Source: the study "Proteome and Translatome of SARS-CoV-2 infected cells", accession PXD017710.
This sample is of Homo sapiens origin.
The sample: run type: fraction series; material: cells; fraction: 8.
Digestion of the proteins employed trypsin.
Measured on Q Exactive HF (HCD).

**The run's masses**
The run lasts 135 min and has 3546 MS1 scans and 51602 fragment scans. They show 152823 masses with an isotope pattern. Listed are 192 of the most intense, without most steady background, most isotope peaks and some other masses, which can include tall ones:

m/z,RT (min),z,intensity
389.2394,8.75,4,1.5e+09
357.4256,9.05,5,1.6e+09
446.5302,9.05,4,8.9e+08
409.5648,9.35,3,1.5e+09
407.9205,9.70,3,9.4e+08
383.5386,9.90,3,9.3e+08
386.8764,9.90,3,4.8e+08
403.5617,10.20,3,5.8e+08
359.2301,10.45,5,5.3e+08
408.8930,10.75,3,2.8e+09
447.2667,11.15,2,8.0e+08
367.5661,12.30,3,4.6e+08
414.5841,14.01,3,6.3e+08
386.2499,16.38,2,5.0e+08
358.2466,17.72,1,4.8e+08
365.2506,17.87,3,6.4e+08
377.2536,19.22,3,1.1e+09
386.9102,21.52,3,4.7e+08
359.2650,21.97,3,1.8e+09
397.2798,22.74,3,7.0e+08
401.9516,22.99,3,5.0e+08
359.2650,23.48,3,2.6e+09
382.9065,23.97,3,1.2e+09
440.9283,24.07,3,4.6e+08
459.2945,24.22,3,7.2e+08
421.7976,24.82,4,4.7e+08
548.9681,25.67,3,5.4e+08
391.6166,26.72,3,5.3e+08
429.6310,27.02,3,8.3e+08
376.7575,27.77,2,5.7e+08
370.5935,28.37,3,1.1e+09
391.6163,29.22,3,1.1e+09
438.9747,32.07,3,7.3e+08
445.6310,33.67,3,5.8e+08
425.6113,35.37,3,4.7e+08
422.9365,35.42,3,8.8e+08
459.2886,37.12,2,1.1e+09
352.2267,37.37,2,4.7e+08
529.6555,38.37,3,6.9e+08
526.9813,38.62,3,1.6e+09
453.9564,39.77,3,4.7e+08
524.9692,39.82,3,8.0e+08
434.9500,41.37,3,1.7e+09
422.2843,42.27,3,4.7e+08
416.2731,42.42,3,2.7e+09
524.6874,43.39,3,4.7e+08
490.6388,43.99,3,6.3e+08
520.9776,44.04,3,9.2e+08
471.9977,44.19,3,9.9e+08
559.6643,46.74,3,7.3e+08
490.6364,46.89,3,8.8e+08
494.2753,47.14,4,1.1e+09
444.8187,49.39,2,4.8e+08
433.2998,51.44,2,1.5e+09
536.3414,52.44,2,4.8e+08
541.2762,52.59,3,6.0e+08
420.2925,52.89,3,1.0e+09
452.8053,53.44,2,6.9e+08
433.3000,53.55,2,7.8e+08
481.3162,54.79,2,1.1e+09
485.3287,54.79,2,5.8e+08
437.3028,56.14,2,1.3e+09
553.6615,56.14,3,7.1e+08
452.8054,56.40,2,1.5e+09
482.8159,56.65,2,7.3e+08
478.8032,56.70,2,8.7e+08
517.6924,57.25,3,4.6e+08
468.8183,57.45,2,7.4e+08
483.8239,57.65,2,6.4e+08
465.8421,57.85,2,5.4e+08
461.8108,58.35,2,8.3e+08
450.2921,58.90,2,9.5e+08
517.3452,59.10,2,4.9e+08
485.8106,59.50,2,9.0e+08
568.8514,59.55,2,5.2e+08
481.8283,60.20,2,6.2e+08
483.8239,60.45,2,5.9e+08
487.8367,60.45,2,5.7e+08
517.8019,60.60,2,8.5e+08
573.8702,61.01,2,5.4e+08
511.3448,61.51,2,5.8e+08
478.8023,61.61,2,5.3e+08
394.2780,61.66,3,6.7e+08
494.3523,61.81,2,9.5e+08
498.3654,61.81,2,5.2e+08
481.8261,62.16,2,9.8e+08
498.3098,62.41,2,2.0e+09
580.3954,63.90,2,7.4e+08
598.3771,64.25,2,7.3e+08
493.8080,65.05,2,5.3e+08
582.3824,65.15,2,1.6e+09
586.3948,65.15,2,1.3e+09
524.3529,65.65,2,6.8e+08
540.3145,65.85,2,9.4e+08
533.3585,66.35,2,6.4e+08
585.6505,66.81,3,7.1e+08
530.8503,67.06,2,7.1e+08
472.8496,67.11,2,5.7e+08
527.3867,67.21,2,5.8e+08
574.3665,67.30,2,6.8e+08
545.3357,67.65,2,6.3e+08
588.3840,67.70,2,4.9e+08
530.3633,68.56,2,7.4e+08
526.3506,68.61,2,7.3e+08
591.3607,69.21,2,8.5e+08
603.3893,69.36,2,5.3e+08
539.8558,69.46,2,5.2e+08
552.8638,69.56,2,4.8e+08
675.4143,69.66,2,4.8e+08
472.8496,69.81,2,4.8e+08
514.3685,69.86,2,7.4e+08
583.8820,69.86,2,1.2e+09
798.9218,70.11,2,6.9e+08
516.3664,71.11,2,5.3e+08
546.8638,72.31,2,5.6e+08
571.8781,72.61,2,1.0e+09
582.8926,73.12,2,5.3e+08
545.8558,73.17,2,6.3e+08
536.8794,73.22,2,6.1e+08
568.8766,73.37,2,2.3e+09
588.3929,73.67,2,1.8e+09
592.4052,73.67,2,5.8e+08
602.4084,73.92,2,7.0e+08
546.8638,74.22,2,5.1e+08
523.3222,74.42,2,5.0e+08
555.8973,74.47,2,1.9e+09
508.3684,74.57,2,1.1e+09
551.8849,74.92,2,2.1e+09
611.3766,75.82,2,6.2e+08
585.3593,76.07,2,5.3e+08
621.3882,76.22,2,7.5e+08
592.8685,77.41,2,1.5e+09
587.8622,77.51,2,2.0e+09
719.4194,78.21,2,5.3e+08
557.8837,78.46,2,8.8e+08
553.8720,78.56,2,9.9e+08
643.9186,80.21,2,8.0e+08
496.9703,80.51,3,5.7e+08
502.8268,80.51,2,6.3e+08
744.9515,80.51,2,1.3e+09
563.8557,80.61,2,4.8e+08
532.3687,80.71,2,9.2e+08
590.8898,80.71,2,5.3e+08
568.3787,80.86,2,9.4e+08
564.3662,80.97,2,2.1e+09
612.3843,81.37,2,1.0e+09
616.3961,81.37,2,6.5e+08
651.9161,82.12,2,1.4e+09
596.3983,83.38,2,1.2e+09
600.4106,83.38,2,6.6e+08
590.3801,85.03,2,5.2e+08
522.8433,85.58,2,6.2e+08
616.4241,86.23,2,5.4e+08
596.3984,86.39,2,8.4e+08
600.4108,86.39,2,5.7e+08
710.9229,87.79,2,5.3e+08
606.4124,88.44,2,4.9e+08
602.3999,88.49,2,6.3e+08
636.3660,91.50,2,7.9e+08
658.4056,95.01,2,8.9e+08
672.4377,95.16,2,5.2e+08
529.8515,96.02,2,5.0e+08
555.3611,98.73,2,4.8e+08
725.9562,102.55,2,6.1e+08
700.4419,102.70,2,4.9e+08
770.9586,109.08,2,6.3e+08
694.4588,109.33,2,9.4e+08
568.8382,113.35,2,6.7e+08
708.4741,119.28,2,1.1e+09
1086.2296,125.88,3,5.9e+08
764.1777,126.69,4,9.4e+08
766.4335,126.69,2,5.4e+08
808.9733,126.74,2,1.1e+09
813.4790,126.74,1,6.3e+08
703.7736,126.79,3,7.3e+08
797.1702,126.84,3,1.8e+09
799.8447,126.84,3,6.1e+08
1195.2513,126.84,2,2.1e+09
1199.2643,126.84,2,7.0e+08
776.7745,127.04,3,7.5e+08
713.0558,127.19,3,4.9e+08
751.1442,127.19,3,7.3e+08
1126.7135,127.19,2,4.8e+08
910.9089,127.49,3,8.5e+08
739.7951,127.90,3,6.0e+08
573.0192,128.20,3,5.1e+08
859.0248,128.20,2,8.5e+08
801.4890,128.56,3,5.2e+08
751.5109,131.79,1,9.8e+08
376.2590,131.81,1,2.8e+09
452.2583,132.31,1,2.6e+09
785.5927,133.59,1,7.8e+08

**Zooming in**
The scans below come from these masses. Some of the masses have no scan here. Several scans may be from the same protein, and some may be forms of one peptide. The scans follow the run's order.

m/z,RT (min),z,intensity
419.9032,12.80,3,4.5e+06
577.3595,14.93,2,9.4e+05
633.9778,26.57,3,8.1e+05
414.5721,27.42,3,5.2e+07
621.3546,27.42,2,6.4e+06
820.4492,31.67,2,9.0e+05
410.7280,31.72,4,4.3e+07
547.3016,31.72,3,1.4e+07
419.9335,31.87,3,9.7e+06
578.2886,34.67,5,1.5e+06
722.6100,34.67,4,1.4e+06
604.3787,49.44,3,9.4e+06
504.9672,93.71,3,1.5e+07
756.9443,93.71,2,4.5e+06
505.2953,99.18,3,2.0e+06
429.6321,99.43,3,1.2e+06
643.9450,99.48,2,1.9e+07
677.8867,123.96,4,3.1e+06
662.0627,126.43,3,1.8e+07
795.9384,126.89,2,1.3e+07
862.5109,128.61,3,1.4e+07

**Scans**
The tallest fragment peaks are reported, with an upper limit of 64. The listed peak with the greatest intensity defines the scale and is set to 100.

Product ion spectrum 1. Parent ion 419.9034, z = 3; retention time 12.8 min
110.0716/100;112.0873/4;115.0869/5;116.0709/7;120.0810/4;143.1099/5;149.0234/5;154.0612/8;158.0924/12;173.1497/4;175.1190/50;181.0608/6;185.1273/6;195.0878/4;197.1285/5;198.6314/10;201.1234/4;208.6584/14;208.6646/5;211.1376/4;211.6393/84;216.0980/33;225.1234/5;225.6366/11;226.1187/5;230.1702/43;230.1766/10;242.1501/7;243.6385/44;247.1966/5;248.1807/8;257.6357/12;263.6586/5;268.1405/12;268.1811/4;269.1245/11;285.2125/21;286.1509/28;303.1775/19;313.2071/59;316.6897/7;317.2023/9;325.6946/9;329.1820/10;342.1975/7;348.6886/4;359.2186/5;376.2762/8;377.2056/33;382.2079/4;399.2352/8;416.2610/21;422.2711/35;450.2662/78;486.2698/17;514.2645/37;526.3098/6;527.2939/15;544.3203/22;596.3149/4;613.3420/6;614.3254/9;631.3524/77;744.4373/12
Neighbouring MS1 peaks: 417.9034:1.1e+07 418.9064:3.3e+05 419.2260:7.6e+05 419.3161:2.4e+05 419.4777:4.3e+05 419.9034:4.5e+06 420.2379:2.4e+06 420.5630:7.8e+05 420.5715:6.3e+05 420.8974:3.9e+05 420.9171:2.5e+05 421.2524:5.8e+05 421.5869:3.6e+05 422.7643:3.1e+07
Proposed sequence: (+229.16)-M(+15.99)HLSQIQR (confidence 99%)
Source protein: Eukaryotic translation initiation factor 3 subunit A (EIF3A, Q14152)
Interpreted peaks:
| m/z | ion |
|---|---|
| 110.0716 | imm. H |
| 450.2662 | b2-CH4SO |
| 631.3524 | y5 |
| 175.1190 | y1 |
| 230.1702 | tag ion |
| 514.2645 | b2 |
| 216.0980 | int SQ |
| 377.2056 | b1 |
| 286.1509 | y2-NH3 |
| 544.3203 | y4 |
| 416.2610 | y3 |
| 303.1775 | y2 |
| 486.2698 | a2 |
| 527.2939 | y4-NH3 |
| 158.0924 | y1-NH3 |
| 744.4373 | y6 |
| 257.6357 | b2++ |
| 329.1820 | int LSQ |
| 614.3254 | y5-NH3 |
| 399.2352 | y3-NH3 |
| 242.1501 | int QI |
| 526.3098 | y4-H2O |
| 613.3420 | y5-H2O |
| 348.6886 | b4-H2O++ |
| 112.0873 | imm. R-NH3 |
| 201.1234 | int LS |

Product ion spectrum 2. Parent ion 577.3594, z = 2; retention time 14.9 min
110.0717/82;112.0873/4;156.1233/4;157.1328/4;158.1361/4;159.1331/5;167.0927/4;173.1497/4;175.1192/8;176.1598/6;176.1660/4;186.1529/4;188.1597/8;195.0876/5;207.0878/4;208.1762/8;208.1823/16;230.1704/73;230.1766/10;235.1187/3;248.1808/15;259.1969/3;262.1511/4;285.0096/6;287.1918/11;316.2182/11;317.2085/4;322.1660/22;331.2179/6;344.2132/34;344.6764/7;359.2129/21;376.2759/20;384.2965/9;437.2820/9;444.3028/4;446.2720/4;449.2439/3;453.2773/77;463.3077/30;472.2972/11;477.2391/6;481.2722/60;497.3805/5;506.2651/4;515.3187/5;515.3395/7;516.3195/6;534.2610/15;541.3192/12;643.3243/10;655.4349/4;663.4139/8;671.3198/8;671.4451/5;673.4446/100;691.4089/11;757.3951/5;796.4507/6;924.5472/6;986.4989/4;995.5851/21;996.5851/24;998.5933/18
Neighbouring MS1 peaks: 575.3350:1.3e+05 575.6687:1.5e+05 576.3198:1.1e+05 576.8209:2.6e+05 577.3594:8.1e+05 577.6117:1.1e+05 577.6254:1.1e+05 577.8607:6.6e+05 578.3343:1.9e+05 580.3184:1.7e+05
Proposed sequence: (+229.16)-GGHPLSK(+229.16) (confidence 90%)
Source protein: Copper chaperone for superoxide dismutase (CCS, O14618)
Interpreted peaks:
| m/z | ion |
|---|---|
| 673.4446 | y4 |
| 110.0717 | imm. H |
| 453.2773 | a3 |
| 230.1704 | tag ion |
| 481.2722 | b3 |
| 344.2132 | b2 |
| 463.3077 | y2 |
| 376.2759 | y1 |
| 316.2182 | a2 |
| 287.1918 | b1 |
| 691.4089 | b5 |
| 663.4139 | a5 |
| 195.0876 | int GH |
| 167.0927 | int GH-CO |
| 655.4349 | y4-H2O |
| 235.1187 | int HP |
| 259.1969 | a1 |

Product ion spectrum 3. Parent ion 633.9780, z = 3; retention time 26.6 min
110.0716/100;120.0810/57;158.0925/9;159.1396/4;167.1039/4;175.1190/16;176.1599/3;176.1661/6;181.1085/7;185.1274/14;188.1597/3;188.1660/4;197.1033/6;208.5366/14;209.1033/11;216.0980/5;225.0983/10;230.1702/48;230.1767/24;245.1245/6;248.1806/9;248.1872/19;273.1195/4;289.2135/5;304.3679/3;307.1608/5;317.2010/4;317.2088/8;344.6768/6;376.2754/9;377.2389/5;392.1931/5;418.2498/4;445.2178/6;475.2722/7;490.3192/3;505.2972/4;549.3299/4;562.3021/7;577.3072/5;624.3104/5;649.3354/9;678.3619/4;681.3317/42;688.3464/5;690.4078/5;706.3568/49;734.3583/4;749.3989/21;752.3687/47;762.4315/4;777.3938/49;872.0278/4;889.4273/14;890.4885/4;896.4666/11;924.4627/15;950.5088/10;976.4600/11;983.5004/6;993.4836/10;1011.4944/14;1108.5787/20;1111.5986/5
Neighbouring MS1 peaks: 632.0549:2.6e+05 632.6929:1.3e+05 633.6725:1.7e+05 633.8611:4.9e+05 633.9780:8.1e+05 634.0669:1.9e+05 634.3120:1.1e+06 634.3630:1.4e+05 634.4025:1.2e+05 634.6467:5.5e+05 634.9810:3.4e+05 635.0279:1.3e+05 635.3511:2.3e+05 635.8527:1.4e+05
Proposed sequence: (+229.16)-STGSSGAFSHAGSQFSR (confidence 99%)
Source protein: Myelin regulatory factor (MYRF, Q9Y2G1)
Interpreted peaks:
| m/z | ion |
|---|---|
| 110.0716 | imm. H |
| 120.0810 | imm. F |
| 706.3568 | b6 |
| 777.3938 | b7 |
| 230.1702 | tag ion |
| 752.3687 | y7 |
| 681.3317 | y6 |
| 749.3989 | a7 |
| 175.1190 | y1 |
| 924.4627 | b8 |
| 1011.4944 | b9 |
| 889.4273 | y8 |
| 896.4666 | a8 |
| 976.4600 | y9 |
| 209.1033 | int HA |
| 993.4836 | b9-H2O |
| 225.0983 | int SH |
| 158.0925 | y1-NH3 |
| 649.3354 | b5 |
| 181.1085 | int HA-CO |
| 562.3021 | b4 |
| 475.2722 | b3 |
| 197.1033 | int SH-CO |
| 983.5004 | a9 |
| 445.2178 | y8++ |
| 245.1245 | y2-NH3 |
| 216.0980 | int SQ |
| 688.3464 | b6-H2O |
| 624.3104 | y5 |
| 392.1931 | y3-NH3 |
| 418.2498 | b2 |
| 317.2010 | b1 |
| 273.1195 | int GSQ |
| 734.3583 | y7-H2O |
| 678.3619 | a6 |

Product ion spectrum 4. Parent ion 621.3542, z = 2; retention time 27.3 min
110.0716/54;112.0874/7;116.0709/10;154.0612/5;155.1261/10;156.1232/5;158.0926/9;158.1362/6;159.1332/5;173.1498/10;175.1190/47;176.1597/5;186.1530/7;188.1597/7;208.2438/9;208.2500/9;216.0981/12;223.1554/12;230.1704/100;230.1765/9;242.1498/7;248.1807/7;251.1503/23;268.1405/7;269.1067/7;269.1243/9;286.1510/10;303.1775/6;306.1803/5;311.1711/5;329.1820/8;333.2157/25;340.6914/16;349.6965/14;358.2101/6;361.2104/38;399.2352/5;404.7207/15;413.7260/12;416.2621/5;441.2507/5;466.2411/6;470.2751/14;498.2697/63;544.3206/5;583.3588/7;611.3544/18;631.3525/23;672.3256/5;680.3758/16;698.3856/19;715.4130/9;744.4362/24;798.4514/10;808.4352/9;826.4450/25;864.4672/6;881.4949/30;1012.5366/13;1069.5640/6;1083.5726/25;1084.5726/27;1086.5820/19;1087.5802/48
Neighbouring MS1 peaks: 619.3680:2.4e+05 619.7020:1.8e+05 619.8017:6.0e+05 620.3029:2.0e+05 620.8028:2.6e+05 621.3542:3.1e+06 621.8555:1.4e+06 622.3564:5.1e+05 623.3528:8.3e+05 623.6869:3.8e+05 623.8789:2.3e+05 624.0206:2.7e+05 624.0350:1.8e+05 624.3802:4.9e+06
Relative to scan 1, this peptide measures about 15.99 Da lighter. Recurring here: scan 1's y1, y2, y3, y4, y5 and y6. Shifted by that mass: scan 1's b1 to 361.2104, b2 to 498.2697.
Proposed sequence: (+229.16)-MHLSQIQR (confidence 99%)
Source protein: Eukaryotic translation initiation factor 3 subunit A (EIF3A, Q14152)
Interpreted peaks:
| m/z | ion |
|---|---|
| 230.1704 | tag ion |
| 498.2697 | b2 |
| 110.0716 | imm. H |
| 175.1190 | y1 |
| 361.2104 | b1 |
| 881.4949 | y7 |
| 333.2157 | a1 |
| 826.4450 | b5 |
| 744.4362 | y6 |
| 251.1503 | int HL |
| 631.3525 | y5 |
| 698.3856 | b4 |
| 611.3544 | b3 |
| 340.6914 | b4-H2O++ |
| 680.3758 | b4-H2O |
| 404.7207 | b5-H2O++ |
| 349.6965 | b4++ |
| 413.7260 | b5++ |
| 223.1554 | int HL-CO |
| 216.0981 | int SQ |
| 286.1510 | y2-NH3 |
| 798.4514 | a5 |
| 808.4352 | b5-H2O |
| 158.0926 | y1-NH3 |
| 329.1820 | int LSQ |
| 242.1498 | int QI |
| 583.3588 | a3 |
| 112.0874 | imm. R-NH3 |
| 303.1775 | y2 |
| 466.2411 | int HLSQ |
| 864.4672 | y7-NH3 |
| 416.2621 | y3 |
| 544.3206 | y4 |
| 399.2352 | y3-NH3 |
| 441.2507 | y7++ |
| 311.1711 | int LSQ-H2O |

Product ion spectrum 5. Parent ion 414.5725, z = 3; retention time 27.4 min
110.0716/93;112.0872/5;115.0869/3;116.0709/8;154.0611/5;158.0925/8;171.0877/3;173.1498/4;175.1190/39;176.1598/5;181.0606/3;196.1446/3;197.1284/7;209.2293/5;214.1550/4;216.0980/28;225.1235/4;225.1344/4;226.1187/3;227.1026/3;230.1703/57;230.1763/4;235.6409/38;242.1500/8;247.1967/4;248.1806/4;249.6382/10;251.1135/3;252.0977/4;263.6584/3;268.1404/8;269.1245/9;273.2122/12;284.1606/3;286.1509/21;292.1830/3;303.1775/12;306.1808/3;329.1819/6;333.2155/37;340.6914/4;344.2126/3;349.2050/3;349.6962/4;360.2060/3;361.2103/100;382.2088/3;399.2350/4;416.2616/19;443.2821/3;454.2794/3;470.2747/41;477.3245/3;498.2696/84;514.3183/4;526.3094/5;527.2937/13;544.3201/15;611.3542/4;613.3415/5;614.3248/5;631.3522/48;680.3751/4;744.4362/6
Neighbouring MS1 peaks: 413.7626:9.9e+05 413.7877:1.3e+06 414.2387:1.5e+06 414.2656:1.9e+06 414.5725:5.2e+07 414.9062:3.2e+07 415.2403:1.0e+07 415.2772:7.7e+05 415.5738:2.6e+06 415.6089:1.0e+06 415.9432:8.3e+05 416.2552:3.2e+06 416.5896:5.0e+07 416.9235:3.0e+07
The same neutral mass as scan 4, at another charge and at about the same time. The peaks in common include scan 4's b3, b4++, y1, y2, y3, y4, y5 and y6.
Proposed sequence: (+229.16)-MHLSQIQR (confidence 99%)
Source protein: Eukaryotic translation initiation factor 3 subunit A (EIF3A, Q14152)
Interpreted peaks:
| m/z | ion |
|---|---|
| 361.2103 | b1 |
| 110.0716 | imm. H |
| 498.2696 | b2 |
| 230.1703 | tag ion |
| 631.3522 | y5 |
| 175.1190 | y1 |
| 333.2155 | a1 |
| 216.0980 | int SQ |
| 286.1509 | y2-NH3 |
| 416.2616 | y3 |
| 544.3201 | y4 |
| 527.2937 | y4-NH3 |
| 303.1775 | y2 |
| 249.6382 | b2++ |
| 158.0925 | y1-NH3 |
| 242.1500 | int QI |
| 329.1819 | int LSQ |
| 744.4362 | y6 |
| 614.3248 | y5-NH3 |
| 112.0872 | imm. R-NH3 |
| 526.3094 | y4-H2O |
| 613.3415 | y5-H2O |
| 349.6962 | b4++ |
| 399.2350 | y3-NH3 |
| 680.3751 | b4-H2O |
| 611.3542 | b3 |
| 214.1550 | int QI-CO |
| 340.6914 | b4-H2O++ |
| 306.1808 | b3++ |

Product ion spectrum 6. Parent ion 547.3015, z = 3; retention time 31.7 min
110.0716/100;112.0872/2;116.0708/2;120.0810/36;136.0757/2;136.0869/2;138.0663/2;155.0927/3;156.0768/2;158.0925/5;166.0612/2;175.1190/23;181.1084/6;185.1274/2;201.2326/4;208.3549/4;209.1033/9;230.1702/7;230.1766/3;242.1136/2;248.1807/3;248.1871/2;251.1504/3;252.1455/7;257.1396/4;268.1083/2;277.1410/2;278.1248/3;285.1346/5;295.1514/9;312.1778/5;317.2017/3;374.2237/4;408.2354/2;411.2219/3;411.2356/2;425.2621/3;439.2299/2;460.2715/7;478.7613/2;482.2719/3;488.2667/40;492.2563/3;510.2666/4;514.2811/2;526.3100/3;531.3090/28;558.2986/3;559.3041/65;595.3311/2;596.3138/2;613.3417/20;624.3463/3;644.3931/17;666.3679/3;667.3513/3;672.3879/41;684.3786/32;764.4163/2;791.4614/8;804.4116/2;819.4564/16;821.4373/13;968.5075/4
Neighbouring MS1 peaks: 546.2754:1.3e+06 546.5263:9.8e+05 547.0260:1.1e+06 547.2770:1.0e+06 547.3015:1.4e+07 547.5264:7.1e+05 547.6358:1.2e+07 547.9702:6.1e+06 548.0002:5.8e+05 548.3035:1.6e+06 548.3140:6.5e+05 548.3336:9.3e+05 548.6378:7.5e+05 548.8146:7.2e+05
Proposed sequence: (+229.16)-SGNALFHASTLHR (confidence 99%)
Source protein: Eukaryotic translation initiation factor 3 subunit A (EIF3A, Q14152)
Interpreted peaks:
| m/z | ion |
|---|---|
| 110.0716 | imm. H |
| 559.3041 | b4 |
| 672.3879 | b5 |
| 488.2667 | b3 |
| 120.0810 | imm. F |
| 684.3786 | y6 |
| 531.3090 | a4 |
| 175.1190 | y1 |
| 613.3417 | y5 |
| 644.3931 | a5 |
| 819.4564 | b6 |
| 821.4373 | y7 |
| 295.1514 | y2-NH3 |
| 209.1033 | int HA |
| 791.4614 | a6 |
| 230.1702 | tag ion |
| 460.2715 | a3 |
| 181.1084 | int HA-CO |
| 312.1778 | y2 |
| 285.1346 | int FH |
| 158.0925 | y1-NH3 |
| 968.5075 | y8 |
| 374.2237 | b2 |
| 257.1396 | int FH-CO |
| 666.3679 | y6-H2O |
| 251.1504 | int LH |
| 317.2017 | b1 |
| 667.3513 | y6-NH3 |
| 526.3100 | y4 |
| 411.2219 | y7++ |
| 425.2621 | y3 |
| 478.7613 | b7++ |
| 596.3138 | y5-NH3 |
| 439.2299 | int STLH |
| 408.2354 | y3-NH3 |
| 514.2811 | b8++ |
| 185.1274 | int AL |
| 112.0872 | imm. R-NH3 |
| 595.3311 | y5-H2O |
| 804.4116 | y7-NH3 |

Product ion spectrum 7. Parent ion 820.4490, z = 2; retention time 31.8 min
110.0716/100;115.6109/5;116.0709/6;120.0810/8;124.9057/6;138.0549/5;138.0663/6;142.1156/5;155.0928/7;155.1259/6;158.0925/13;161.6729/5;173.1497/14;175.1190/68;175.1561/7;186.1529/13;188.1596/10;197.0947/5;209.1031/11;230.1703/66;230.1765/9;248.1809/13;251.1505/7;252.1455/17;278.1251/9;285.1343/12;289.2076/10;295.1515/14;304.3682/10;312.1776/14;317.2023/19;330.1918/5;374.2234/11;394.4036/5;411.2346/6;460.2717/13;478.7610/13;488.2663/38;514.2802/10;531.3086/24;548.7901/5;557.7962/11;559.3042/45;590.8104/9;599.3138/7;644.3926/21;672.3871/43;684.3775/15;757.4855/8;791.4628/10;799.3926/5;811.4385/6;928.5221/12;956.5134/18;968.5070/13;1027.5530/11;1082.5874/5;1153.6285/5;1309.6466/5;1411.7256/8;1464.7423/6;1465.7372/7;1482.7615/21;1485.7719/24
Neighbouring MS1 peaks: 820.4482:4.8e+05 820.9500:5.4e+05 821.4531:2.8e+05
Same neutral mass as scan 6, at another charge and at about the same time. Shared peaks include that scan's b4, b5, b7++, b8++, y1, y2, y6 and y8.
Proposed sequence: (+229.16)-SGNALFHASTLHR (confidence 99%)
Source protein: Eukaryotic translation initiation factor 3 subunit A (EIF3A, Q14152)
Interpreted peaks:
| m/z | ion |
|---|---|
| 110.0716 | imm. H |
| 175.1190 | y1 |
| 230.1703 | tag ion |
| 559.3042 | b4 |
| 672.3871 | b5 |
| 488.2663 | b3 |
| 531.3086 | a4 |
| 644.3926 | a5 |
| 317.2023 | b1 |
| 956.5134 | b7 |
| 684.3775 | y6 |
| 295.1515 | y2-NH3 |
| 312.1776 | y2 |
| 158.0925 | y1-NH3 |
| 478.7610 | b7++ |
| 968.5070 | y8 |
| 460.2717 | a3 |
| 928.5221 | a7 |
| 285.1343 | int FH |
| 209.1031 | int HA |
| 557.7962 | b9++ |
| 1027.5530 | b8 |
| 374.2234 | b2 |
| 289.2076 | a1 |
| 514.2802 | b8++ |
| 120.0810 | imm. F |
| 251.1505 | int LH |
| 599.3138 | b10-H2O++ |
| 811.4385 | precursor-H2O++ |
| 548.7901 | b9-H2O++ |

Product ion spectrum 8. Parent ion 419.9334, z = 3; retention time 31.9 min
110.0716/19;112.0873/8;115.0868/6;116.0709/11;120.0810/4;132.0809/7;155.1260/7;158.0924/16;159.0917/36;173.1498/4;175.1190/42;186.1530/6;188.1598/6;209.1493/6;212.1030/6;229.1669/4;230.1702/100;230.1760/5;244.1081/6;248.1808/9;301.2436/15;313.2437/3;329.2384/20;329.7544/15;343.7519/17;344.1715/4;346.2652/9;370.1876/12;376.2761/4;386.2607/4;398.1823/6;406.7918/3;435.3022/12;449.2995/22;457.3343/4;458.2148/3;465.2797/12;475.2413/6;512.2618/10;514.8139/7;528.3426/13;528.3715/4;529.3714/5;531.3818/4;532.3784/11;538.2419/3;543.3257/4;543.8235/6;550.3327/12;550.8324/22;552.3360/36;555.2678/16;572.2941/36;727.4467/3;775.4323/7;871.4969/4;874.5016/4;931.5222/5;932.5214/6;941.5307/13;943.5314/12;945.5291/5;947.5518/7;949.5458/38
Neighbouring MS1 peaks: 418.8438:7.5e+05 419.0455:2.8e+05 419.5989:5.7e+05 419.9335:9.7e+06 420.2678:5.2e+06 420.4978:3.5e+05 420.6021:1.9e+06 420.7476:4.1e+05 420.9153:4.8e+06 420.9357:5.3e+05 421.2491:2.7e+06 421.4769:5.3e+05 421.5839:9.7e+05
Proposed sequence: (+229.16)-VK(+229.16)PGGWR (confidence 99%)
Source protein: Eukaryotic translation initiation factor 3 subunit A (EIF3A, Q14152)
Interpreted peaks:
| m/z | ion |
|---|---|
| 230.1702 | tag ion |
| 175.1190 | y1 |
| 572.2941 | y5 |
| 159.0917 | imm. W |
| 449.2995 | b5++ |
| 329.2384 | b1 |
| 343.7519 | b2++ |
| 555.2678 | y5-NH3 |
| 158.0924 | y1-NH3 |
| 301.2436 | a1 |
| 465.2797 | y6++ |
| 112.0873 | imm. R-NH3 |
| 475.2413 | y4 |
| 212.1030 | int PGG |
| 398.1823 | int PGGW |
| 344.1715 | y2-NH3 |
| 458.2148 | y4-NH3 |

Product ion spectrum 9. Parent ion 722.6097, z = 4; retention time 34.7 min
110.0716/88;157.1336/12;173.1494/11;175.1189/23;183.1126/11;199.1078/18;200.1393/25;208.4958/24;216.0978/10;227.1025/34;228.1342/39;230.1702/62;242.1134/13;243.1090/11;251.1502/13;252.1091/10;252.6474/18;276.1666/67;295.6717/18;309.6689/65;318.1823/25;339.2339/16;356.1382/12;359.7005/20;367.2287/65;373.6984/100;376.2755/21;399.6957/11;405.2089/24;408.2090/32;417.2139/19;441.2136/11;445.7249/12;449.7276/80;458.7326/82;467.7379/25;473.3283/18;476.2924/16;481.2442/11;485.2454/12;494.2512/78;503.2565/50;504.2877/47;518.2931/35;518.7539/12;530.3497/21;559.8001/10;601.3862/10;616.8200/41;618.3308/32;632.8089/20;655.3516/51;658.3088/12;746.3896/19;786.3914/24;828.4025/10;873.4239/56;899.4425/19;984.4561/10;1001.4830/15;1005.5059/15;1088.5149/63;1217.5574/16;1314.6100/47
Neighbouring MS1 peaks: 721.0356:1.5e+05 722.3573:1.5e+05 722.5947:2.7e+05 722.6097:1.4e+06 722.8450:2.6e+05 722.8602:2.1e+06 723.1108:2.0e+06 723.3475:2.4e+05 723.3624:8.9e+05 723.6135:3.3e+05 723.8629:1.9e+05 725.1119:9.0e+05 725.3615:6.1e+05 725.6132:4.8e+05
Proposed sequence: (+229.16)-HHNQSTAINLNNPESQSMHLETR (confidence 99%)
Source protein: Eukaryotic translation initiation factor 3 subunit A (EIF3A, Q14152)
Interpreted peaks:
| m/z | ion |
|---|---|
| 373.6984 | b4++ |
| 110.0716 | imm. H |
| 458.7326 | b6-H2O++ |
| 494.2512 | b7-H2O++ |
| 276.1666 | y2 |
| 309.6689 | b3++ |
| 367.2287 | b1 |
| 1088.5149 | y9 |
| 230.1702 | tag ion |
| 873.4239 | y7 |
| 655.3516 | y5 |
| 503.2565 | b7++ |
| 1314.6100 | y11 |
| 504.2877 | b2 |
| 616.8200 | b9++ |
| 228.1342 | int IN |
| 518.2931 | y4 |
| 227.1025 | int PE |
| 618.3308 | b3 |
| 408.2090 | b5-H2O++ |
| 467.7379 | b6++ |
| 200.1393 | int IN-CO |
| 405.2089 | y3 |
| 786.3914 | y6 |
| 175.1189 | y1 |
| 417.2139 | b5++ |
| 746.3896 | b4 |
| 199.1078 | int PE-CO |
| 252.6474 | b2++ |
| 1217.5574 | y10 |
| 476.2924 | a2 |
| 339.2339 | a1 |
| 1001.4830 | y8 |
| 1005.5059 | b7 |
| 251.1502 | int HL |
| 356.1382 | int SMH |
| 243.1090 | int NQ |
| 984.4561 | y8-NH3 |
| 252.1091 | int HN |
| 216.0978 | int QS |
| 559.8001 | b8++ |

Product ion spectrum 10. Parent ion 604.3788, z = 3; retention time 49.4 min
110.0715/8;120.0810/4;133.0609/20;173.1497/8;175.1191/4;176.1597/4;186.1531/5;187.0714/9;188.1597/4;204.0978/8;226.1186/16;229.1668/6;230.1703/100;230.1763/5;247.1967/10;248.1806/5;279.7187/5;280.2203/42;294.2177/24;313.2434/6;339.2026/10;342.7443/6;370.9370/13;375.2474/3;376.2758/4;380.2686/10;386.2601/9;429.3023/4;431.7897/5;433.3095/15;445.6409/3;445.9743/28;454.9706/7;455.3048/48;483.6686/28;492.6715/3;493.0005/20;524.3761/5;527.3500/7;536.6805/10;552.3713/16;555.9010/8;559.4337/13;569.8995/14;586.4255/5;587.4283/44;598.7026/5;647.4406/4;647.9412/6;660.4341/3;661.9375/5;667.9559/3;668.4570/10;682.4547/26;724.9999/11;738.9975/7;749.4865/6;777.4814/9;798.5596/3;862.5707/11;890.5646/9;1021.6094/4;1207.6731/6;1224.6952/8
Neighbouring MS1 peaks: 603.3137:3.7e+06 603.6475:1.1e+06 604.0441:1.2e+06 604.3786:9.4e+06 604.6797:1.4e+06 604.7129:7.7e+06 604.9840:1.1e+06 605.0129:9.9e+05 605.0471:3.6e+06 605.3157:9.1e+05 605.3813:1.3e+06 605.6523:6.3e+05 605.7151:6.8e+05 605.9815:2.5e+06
Proposed sequence: (+229.16)-K(+229.16)PPK(+229.16)PQLMAN (confidence 99%)
Source protein: Eukaryotic translation initiation factor 3 subunit A (EIF3A, Q14152)
Interpreted peaks:
| m/z | ion |
|---|---|
| 230.1703 | tag ion |
| 587.4283 | b1 |
| 682.4547 | b6++ |
| 294.2177 | b1++ |
| 133.0609 | y1 |
| 552.3713 | int PPK(+229.16) |
| 569.8995 | b4++ |
| 559.4337 | a1 |
| 339.2026 | int PQL |
| 777.4814 | int PPK(+229.16)PQ |
| 890.5646 | int PPK(+229.16)PQL |
| 187.0714 | y2-NH3 |
| 1224.6952 | y9 |
| 204.0978 | y2 |
| 738.9975 | b7++ |
| 342.7443 | b2++ |
| 1207.6731 | y9-NH3 |
| 598.7026 | precursor-NH3+++ |

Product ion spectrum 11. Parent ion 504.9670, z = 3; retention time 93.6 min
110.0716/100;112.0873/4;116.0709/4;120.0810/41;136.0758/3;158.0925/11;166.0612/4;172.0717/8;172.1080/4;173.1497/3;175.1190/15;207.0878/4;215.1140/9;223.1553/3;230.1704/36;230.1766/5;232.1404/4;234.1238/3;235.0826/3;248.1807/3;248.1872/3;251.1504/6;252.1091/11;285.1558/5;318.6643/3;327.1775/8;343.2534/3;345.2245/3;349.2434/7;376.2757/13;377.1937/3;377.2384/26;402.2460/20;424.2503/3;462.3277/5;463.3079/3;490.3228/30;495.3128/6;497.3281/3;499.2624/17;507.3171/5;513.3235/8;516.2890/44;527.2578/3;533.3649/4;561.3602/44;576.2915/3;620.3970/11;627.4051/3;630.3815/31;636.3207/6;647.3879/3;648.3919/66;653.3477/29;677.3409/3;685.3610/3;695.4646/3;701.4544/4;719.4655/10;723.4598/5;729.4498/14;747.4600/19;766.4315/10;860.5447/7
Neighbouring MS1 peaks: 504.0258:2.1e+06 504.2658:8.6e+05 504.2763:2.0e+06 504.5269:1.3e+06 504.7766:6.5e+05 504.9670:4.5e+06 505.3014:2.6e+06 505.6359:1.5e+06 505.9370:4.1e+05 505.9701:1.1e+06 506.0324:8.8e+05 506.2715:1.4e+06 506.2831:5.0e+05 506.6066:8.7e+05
Proposed sequence: (+229.16)-FLASVLHNGLGR (confidence 99%)
Source protein: Large ribosomal subunit protein mL43 (MRPL43, Q8N983)
Interpreted peaks:
| m/z | ion |
|---|---|
| 110.0716 | imm. H |
| 648.3919 | b4 |
| 561.3602 | b3 |
| 516.2890 | y5 |
| 120.0810 | imm. F |
| 230.1704 | tag ion |
| 630.3815 | b4-H2O |
| 490.3228 | b2 |
| 653.3477 | y6 |
| 377.2384 | b1 |
| 402.2460 | y4 |
| 747.4600 | b5 |
| 499.2624 | y5-NH3 |
| 175.1190 | y1 |
| 729.4498 | b5-H2O |
| 158.0925 | y1-NH3 |
| 620.3970 | a4 |
| 252.1091 | int HN |
| 719.4655 | a5 |
| 766.4315 | y7 |
| 215.1140 | y2-NH3 |
| 327.1775 | y6++ |
| 172.0717 | int NG |
| 860.5447 | b6 |
| 349.2434 | a1 |
| 251.1504 | int LH |
| 636.3207 | y6-NH3 |
| 462.3277 | a2 |
| 285.1558 | int NGL |
| 112.0873 | imm. R-NH3 |
| 232.1404 | y2 |
| 533.3649 | a3 |
| 318.6643 | y6-NH3++ |
| 223.1553 | int LH-CO |
| 345.2245 | y3 |

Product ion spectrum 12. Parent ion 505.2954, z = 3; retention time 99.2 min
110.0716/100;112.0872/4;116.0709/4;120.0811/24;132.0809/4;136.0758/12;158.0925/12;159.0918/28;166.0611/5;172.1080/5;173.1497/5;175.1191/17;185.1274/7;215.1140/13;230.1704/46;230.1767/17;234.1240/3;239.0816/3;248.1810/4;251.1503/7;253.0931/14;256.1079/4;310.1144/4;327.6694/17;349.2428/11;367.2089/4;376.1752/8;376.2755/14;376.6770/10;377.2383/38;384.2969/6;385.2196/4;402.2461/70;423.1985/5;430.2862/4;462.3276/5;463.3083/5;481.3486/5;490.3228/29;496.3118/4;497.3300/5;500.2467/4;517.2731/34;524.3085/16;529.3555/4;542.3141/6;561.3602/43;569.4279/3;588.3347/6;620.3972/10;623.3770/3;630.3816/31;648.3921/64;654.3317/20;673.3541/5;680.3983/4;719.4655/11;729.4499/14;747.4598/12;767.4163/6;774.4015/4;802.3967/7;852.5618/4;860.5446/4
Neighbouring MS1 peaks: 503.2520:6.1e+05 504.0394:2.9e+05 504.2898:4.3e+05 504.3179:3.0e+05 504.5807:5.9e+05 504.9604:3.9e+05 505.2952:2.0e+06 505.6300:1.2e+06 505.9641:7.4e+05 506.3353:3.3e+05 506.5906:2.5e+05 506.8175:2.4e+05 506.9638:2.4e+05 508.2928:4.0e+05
Compared with scan 11, this peptide measures about 0.99 Da heavier. The peaks in common include scan 11's b1, b2, b3, b4, b5, b6, y1 and y4. Shifted by that mass, divided by the ion's charge: scan 11's y5 to 517.2731, y6 to 654.3317, y6++ to 327.6694, y7 to 767.4163.
Proposed sequence: (+229.16)-FLASVLHN(+0.98)GLGR (confidence 99%)
Source protein: Large ribosomal subunit protein mL43 (MRPL43, Q8N983)
Interpreted peaks:
| m/z | ion |
|---|---|
| 110.0716 | imm. H |
| 402.2461 | y4 |
| 648.3921 | b4 |
| 230.1704 | tag ion |
| 561.3602 | b3 |
| 377.2383 | b1 |
| 517.2731 | y5 |
| 630.3816 | b4-H2O |
| 490.3228 | b2 |
| 120.0811 | imm. F |
| 654.3317 | y6 |
| 175.1191 | y1 |
| 327.6694 | y6++ |
| 729.4499 | b5-H2O |
| 253.0931 | int HN(+0.98) |
| 215.1140 | y2-NH3 |
| 747.4598 | b5 |
| 158.0925 | y1-NH3 |
| 349.2428 | a1 |
| 719.4655 | a5 |
| 620.3972 | a4 |
| 251.1503 | int LH |
| 185.1274 | int LA |
| 767.4163 | y7 |
| 462.3276 | a2 |
| 423.1985 | int LHN(+0.98)G |
| 310.1144 | int HN(+0.98)G |
| 385.2196 | y4-NH3 |
| 500.2467 | y5-NH3 |
| 112.0872 | imm. R-NH3 |
| 860.5446 | b6 |

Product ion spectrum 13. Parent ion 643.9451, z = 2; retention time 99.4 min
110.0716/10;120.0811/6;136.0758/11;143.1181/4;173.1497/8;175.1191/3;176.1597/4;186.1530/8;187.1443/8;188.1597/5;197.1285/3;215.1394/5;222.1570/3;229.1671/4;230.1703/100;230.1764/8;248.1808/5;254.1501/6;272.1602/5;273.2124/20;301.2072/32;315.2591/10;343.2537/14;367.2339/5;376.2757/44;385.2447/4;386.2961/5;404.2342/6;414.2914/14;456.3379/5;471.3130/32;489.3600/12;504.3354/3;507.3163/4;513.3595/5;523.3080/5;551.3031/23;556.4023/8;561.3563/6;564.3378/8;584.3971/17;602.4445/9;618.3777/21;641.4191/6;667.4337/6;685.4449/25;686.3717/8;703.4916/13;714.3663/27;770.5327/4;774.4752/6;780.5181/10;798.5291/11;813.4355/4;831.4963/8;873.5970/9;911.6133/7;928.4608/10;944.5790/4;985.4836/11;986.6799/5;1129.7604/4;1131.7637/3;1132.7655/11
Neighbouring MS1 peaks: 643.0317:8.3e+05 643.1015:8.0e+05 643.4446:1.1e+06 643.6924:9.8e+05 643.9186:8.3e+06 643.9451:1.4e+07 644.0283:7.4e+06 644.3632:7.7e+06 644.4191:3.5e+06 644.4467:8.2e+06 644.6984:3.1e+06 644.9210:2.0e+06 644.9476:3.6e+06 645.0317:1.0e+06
Proposed sequence: (+229.16)-ALGITLIK(+229.16) (confidence 99%)
Source protein: Glycerol-3-phosphate dehydrogenase 1-like protein (GPD1L, Q8N335)
Interpreted peaks:
| m/z | ion |
|---|---|
| 230.1703 | tag ion |
| 376.2757 | y1 |
| 471.3130 | b3 |
| 301.2072 | b1 |
| 685.4449 | b5 |
| 273.2124 | a1 |
| 584.3971 | b4 |
| 414.2914 | b2 |
| 703.4916 | y4 |
| 489.3600 | y2 |
| 798.5291 | b6 |
| 780.5181 | b6-H2O |
| 873.5970 | y6 |
| 602.4445 | y3 |
| 556.4023 | a4 |
| 911.6133 | b7 |
| 667.4337 | b5-H2O |
| 254.1501 | int GIT-H2O |
| 386.2961 | a2 |
| 986.6799 | y7 |
| 272.1602 | int GIT |
| 770.5327 | a6 |
| 385.2447 | int LGIT |
Likely interfering peptide: (+229.16)-LLGPLGMK(+229.16)/2 at m/z 643.92, with b2 456.3379, y2 507.3163, b3 513.3595, y3 564.3378, y5 774.4752, y6 831.4963, y7 944.5790

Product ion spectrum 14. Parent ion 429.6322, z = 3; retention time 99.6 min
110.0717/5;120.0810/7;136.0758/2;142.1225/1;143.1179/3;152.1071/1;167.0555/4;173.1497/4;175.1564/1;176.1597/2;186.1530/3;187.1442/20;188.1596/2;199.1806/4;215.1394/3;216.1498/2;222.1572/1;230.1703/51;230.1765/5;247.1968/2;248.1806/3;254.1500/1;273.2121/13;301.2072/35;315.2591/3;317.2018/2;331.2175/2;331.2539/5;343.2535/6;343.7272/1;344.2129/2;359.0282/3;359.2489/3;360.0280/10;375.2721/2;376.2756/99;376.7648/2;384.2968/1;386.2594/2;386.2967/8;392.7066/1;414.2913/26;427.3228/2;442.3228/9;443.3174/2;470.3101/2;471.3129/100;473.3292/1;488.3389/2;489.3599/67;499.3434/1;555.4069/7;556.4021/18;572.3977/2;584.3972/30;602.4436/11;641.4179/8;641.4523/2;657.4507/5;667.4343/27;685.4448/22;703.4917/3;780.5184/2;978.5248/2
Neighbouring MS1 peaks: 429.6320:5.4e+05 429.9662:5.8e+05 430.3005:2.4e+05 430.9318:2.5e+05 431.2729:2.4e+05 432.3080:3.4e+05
Same neutral mass as scan 13, at another charge and at about the same time. The peaks in common include scan 13's b2, b3, b4, b5, y1, y2, y3 and y4.
Proposed sequence: (+229.16)-ALGITLIK(+229.16) (confidence 99%)
Source protein: Glycerol-3-phosphate dehydrogenase 1-like protein (GPD1L, Q8N335)
Interpreted peaks:
| m/z | ion |
|---|---|
| 471.3129 | b3 |
| 376.2756 | y1 |
| 489.3599 | y2 |
| 230.1703 | tag ion |
| 301.2072 | b1 |
| 584.3972 | b4 |
| 667.4343 | b5-H2O |
| 414.2913 | b2 |
| 685.4448 | b5 |
| 187.1442 | int IT-CO |
| 556.4021 | a4 |
| 273.2121 | a1 |
| 602.4436 | y3 |
| 386.2967 | a2 |
| 657.4507 | a5 |
| 215.1394 | int IT |
| 359.2489 | y1-NH3 |
| 703.4917 | y4 |
| 443.3174 | a3 |
| 780.5184 | b6-H2O |

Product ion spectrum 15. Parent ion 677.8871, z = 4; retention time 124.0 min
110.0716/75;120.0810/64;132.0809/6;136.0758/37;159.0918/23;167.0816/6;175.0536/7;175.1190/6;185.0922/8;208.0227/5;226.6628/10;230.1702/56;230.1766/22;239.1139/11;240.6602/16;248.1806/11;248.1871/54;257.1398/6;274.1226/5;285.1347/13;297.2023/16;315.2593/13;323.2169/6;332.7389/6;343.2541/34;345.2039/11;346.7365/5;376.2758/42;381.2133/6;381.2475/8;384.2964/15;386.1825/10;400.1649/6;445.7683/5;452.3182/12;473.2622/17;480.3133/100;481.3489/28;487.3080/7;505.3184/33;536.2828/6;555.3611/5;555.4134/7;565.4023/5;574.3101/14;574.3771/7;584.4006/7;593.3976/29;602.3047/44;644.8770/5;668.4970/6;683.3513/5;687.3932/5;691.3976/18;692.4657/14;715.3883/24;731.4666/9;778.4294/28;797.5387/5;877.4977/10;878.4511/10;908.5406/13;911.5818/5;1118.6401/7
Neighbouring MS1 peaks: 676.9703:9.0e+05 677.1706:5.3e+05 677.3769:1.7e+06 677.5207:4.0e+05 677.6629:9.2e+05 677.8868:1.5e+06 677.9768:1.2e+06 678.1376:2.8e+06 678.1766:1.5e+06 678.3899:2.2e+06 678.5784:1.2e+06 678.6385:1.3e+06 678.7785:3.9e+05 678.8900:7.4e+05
Proposed sequence: (+229.16)-IHLVSEPSITHFLQVSWEK(+229.16) (confidence 99%)
Source protein: DNA repair protein XRCC4 (XRCC4, Q13426)
Interpreted peaks:
| m/z | ion |
|---|---|
| 480.3133 | b2 |
| 110.0716 | imm. H |
| 120.0810 | imm. F |
| 230.1702 | tag ion |
| 376.2758 | y1 |
| 343.2541 | b1 |
| 505.3184 | y2 |
| 593.3976 | b3 |
| 778.4294 | y4 |
| 159.0918 | imm. W |
| 691.3976 | y3 |
| 297.2023 | b3++ |
| 240.6602 | b2++ |
| 692.4657 | b4 |
| 908.5406 | b6 |
| 285.1347 | int HF |
| 315.2593 | a1 |
| 452.3182 | a2 |
| 239.1139 | int TH |
| 386.1825 | int THF |
| 877.4977 | y5 |
| 381.2475 | b5-H2O++ |
| 185.0922 | int PS |
| 487.3080 | y2-H2O |
| 1118.6401 | y7 |
| 167.0816 | int PS-H2O |
| 536.2828 | int PSITH |
| 257.1398 | int HF-CO |
| 565.4023 | a3 |
| 683.3513 | int PSITHF |
| 644.8770 | b10-H2O++ |
| 445.7683 | b6-H2O++ |
| 346.7365 | b4++ |

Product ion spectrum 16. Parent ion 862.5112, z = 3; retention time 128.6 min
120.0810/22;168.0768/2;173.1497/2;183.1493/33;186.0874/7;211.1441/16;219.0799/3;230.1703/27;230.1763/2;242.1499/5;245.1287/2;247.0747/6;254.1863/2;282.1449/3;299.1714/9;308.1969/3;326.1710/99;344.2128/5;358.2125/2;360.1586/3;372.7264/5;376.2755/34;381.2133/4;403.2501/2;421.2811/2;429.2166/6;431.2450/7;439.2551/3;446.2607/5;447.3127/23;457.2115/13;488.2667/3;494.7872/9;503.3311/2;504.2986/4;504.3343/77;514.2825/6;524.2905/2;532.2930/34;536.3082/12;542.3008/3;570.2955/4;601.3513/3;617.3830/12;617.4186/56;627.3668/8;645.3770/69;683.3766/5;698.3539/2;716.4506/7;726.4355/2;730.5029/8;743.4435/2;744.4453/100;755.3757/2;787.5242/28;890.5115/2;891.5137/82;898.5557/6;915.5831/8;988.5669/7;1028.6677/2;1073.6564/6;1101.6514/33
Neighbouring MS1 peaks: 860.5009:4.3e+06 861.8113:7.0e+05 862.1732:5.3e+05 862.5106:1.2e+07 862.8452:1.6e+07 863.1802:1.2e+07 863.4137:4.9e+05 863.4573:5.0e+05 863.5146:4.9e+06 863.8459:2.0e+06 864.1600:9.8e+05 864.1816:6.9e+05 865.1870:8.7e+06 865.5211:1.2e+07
Proposed sequence: (+229.16)-NSTIVFPLPIDMLQGIIGAK(+229.16) (confidence 99%)
Source protein: Stomatin (STOM, P27105)
Interpreted peaks:
| m/z | ion |
|---|---|
| 744.4453 | b5 |
| 326.1710 | int PID |
| 891.5137 | b6 |
| 504.3343 | y3 |
| 645.3770 | b4 |
| 617.4186 | y4 |
| 532.2930 | b3 |
| 376.2755 | y1 |
| 1101.6514 | b8 |
| 183.1493 | int PL-CO |
| 787.5242 | y6 |
| 230.1703 | tag ion |
| 447.3127 | y2 |
| 120.0810 | imm. F |
| 211.1441 | int PL |
| 457.2115 | int PIDM |
| 617.3830 | a4 |
| 536.3082 | int PLPID |
| 299.1714 | int LQG |
| 730.5029 | y5 |
| 627.3668 | b4-H2O |
| 915.5831 | y7 |
| 988.5669 | b7 |
| 716.4506 | a5 |
| 431.2450 | b2 |
| 186.0874 | int QG |
| 514.2825 | b3-H2O |
| 247.0747 | int DM |
| 898.5557 | y7-NH3 |
| 1073.6564 | a8 |
| 344.2128 | b1 |
| 242.1499 | int LQ |
| 570.2955 | int PIDML |
| 504.2986 | a3 |
| 219.0799 | int DM-CO |
| 439.2551 | int LPID |
| 360.1586 | int IDM |
| 308.1969 | int PLP |
| 358.2125 | int FPL |
| 245.1287 | int FP |
| 421.2811 | int PLPI |
| 698.3539 | int PIDMLQ |
| 1028.6677 | y8 |
| 403.2501 | a2 |
| 726.4355 | b5-H2O |

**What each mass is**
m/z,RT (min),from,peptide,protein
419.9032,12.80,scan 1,(+229.16)-M(+15.99)HLSQIQR,EIF3A
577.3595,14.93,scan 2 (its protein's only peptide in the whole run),(+229.16)-GGHPLSK(+229.16),CCS (rests on one peptide)
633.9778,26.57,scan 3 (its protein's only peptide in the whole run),(+229.16)-STGSSGAFSHAGSQFSR,MYRF (rests on one peptide)
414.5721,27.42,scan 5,(+229.16)-MHLSQIQR,EIF3A
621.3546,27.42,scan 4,(+229.16)-MHLSQIQR,EIF3A
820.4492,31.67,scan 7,(+229.16)-SGNALFHASTLHR,EIF3A
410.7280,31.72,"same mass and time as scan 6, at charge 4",(+229.16)-SGNALFHASTLHR,EIF3A
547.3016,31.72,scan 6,(+229.16)-SGNALFHASTLHR,EIF3A
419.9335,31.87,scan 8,(+229.16)-VK(+229.16)PGGWR,EIF3A
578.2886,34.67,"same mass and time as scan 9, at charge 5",(+229.16)-HHNQSTAINLNNPESQSMHLETR,EIF3A
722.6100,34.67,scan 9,(+229.16)-HHNQSTAINLNNPESQSMHLETR,EIF3A
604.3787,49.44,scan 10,(+229.16)-K(+229.16)PPK(+229.16)PQLMAN,EIF3A
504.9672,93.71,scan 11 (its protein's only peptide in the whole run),(+229.16)-FLASVLHNGLGR,MRPL43 (rests on one peptide)
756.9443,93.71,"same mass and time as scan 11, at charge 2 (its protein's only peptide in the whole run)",(+229.16)-FLASVLHNGLGR,MRPL43 (rests on one peptide)
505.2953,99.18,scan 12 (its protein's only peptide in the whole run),(+229.16)-FLASVLHN(+0.98)GLGR,MRPL43 (rests on one peptide)
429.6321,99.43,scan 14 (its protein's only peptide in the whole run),(+229.16)-ALGITLIK(+229.16),GPD1L (rests on one peptide)
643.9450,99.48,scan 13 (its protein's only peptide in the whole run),(+229.16)-ALGITLIK(+229.16),GPD1L (rests on one peptide)
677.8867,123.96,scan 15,(+229.16)-IHLVSEPSITHFLQVSWEK(+229.16),XRCC4
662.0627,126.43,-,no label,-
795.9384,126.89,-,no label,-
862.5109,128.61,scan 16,(+229.16)-NSTIVFPLPIDMLQGIIGAK(+229.16),STOM

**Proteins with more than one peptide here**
- Scans 1, 4, 5, 6, 7, 8, 9 and 10: 5 peptides of Eukaryotic translation initiation factor 3 subunit A (EIF3A, Q14152). These scans cover residues 203-233, 265-274, 286-298 and 1173-1179 of its 1382 residues.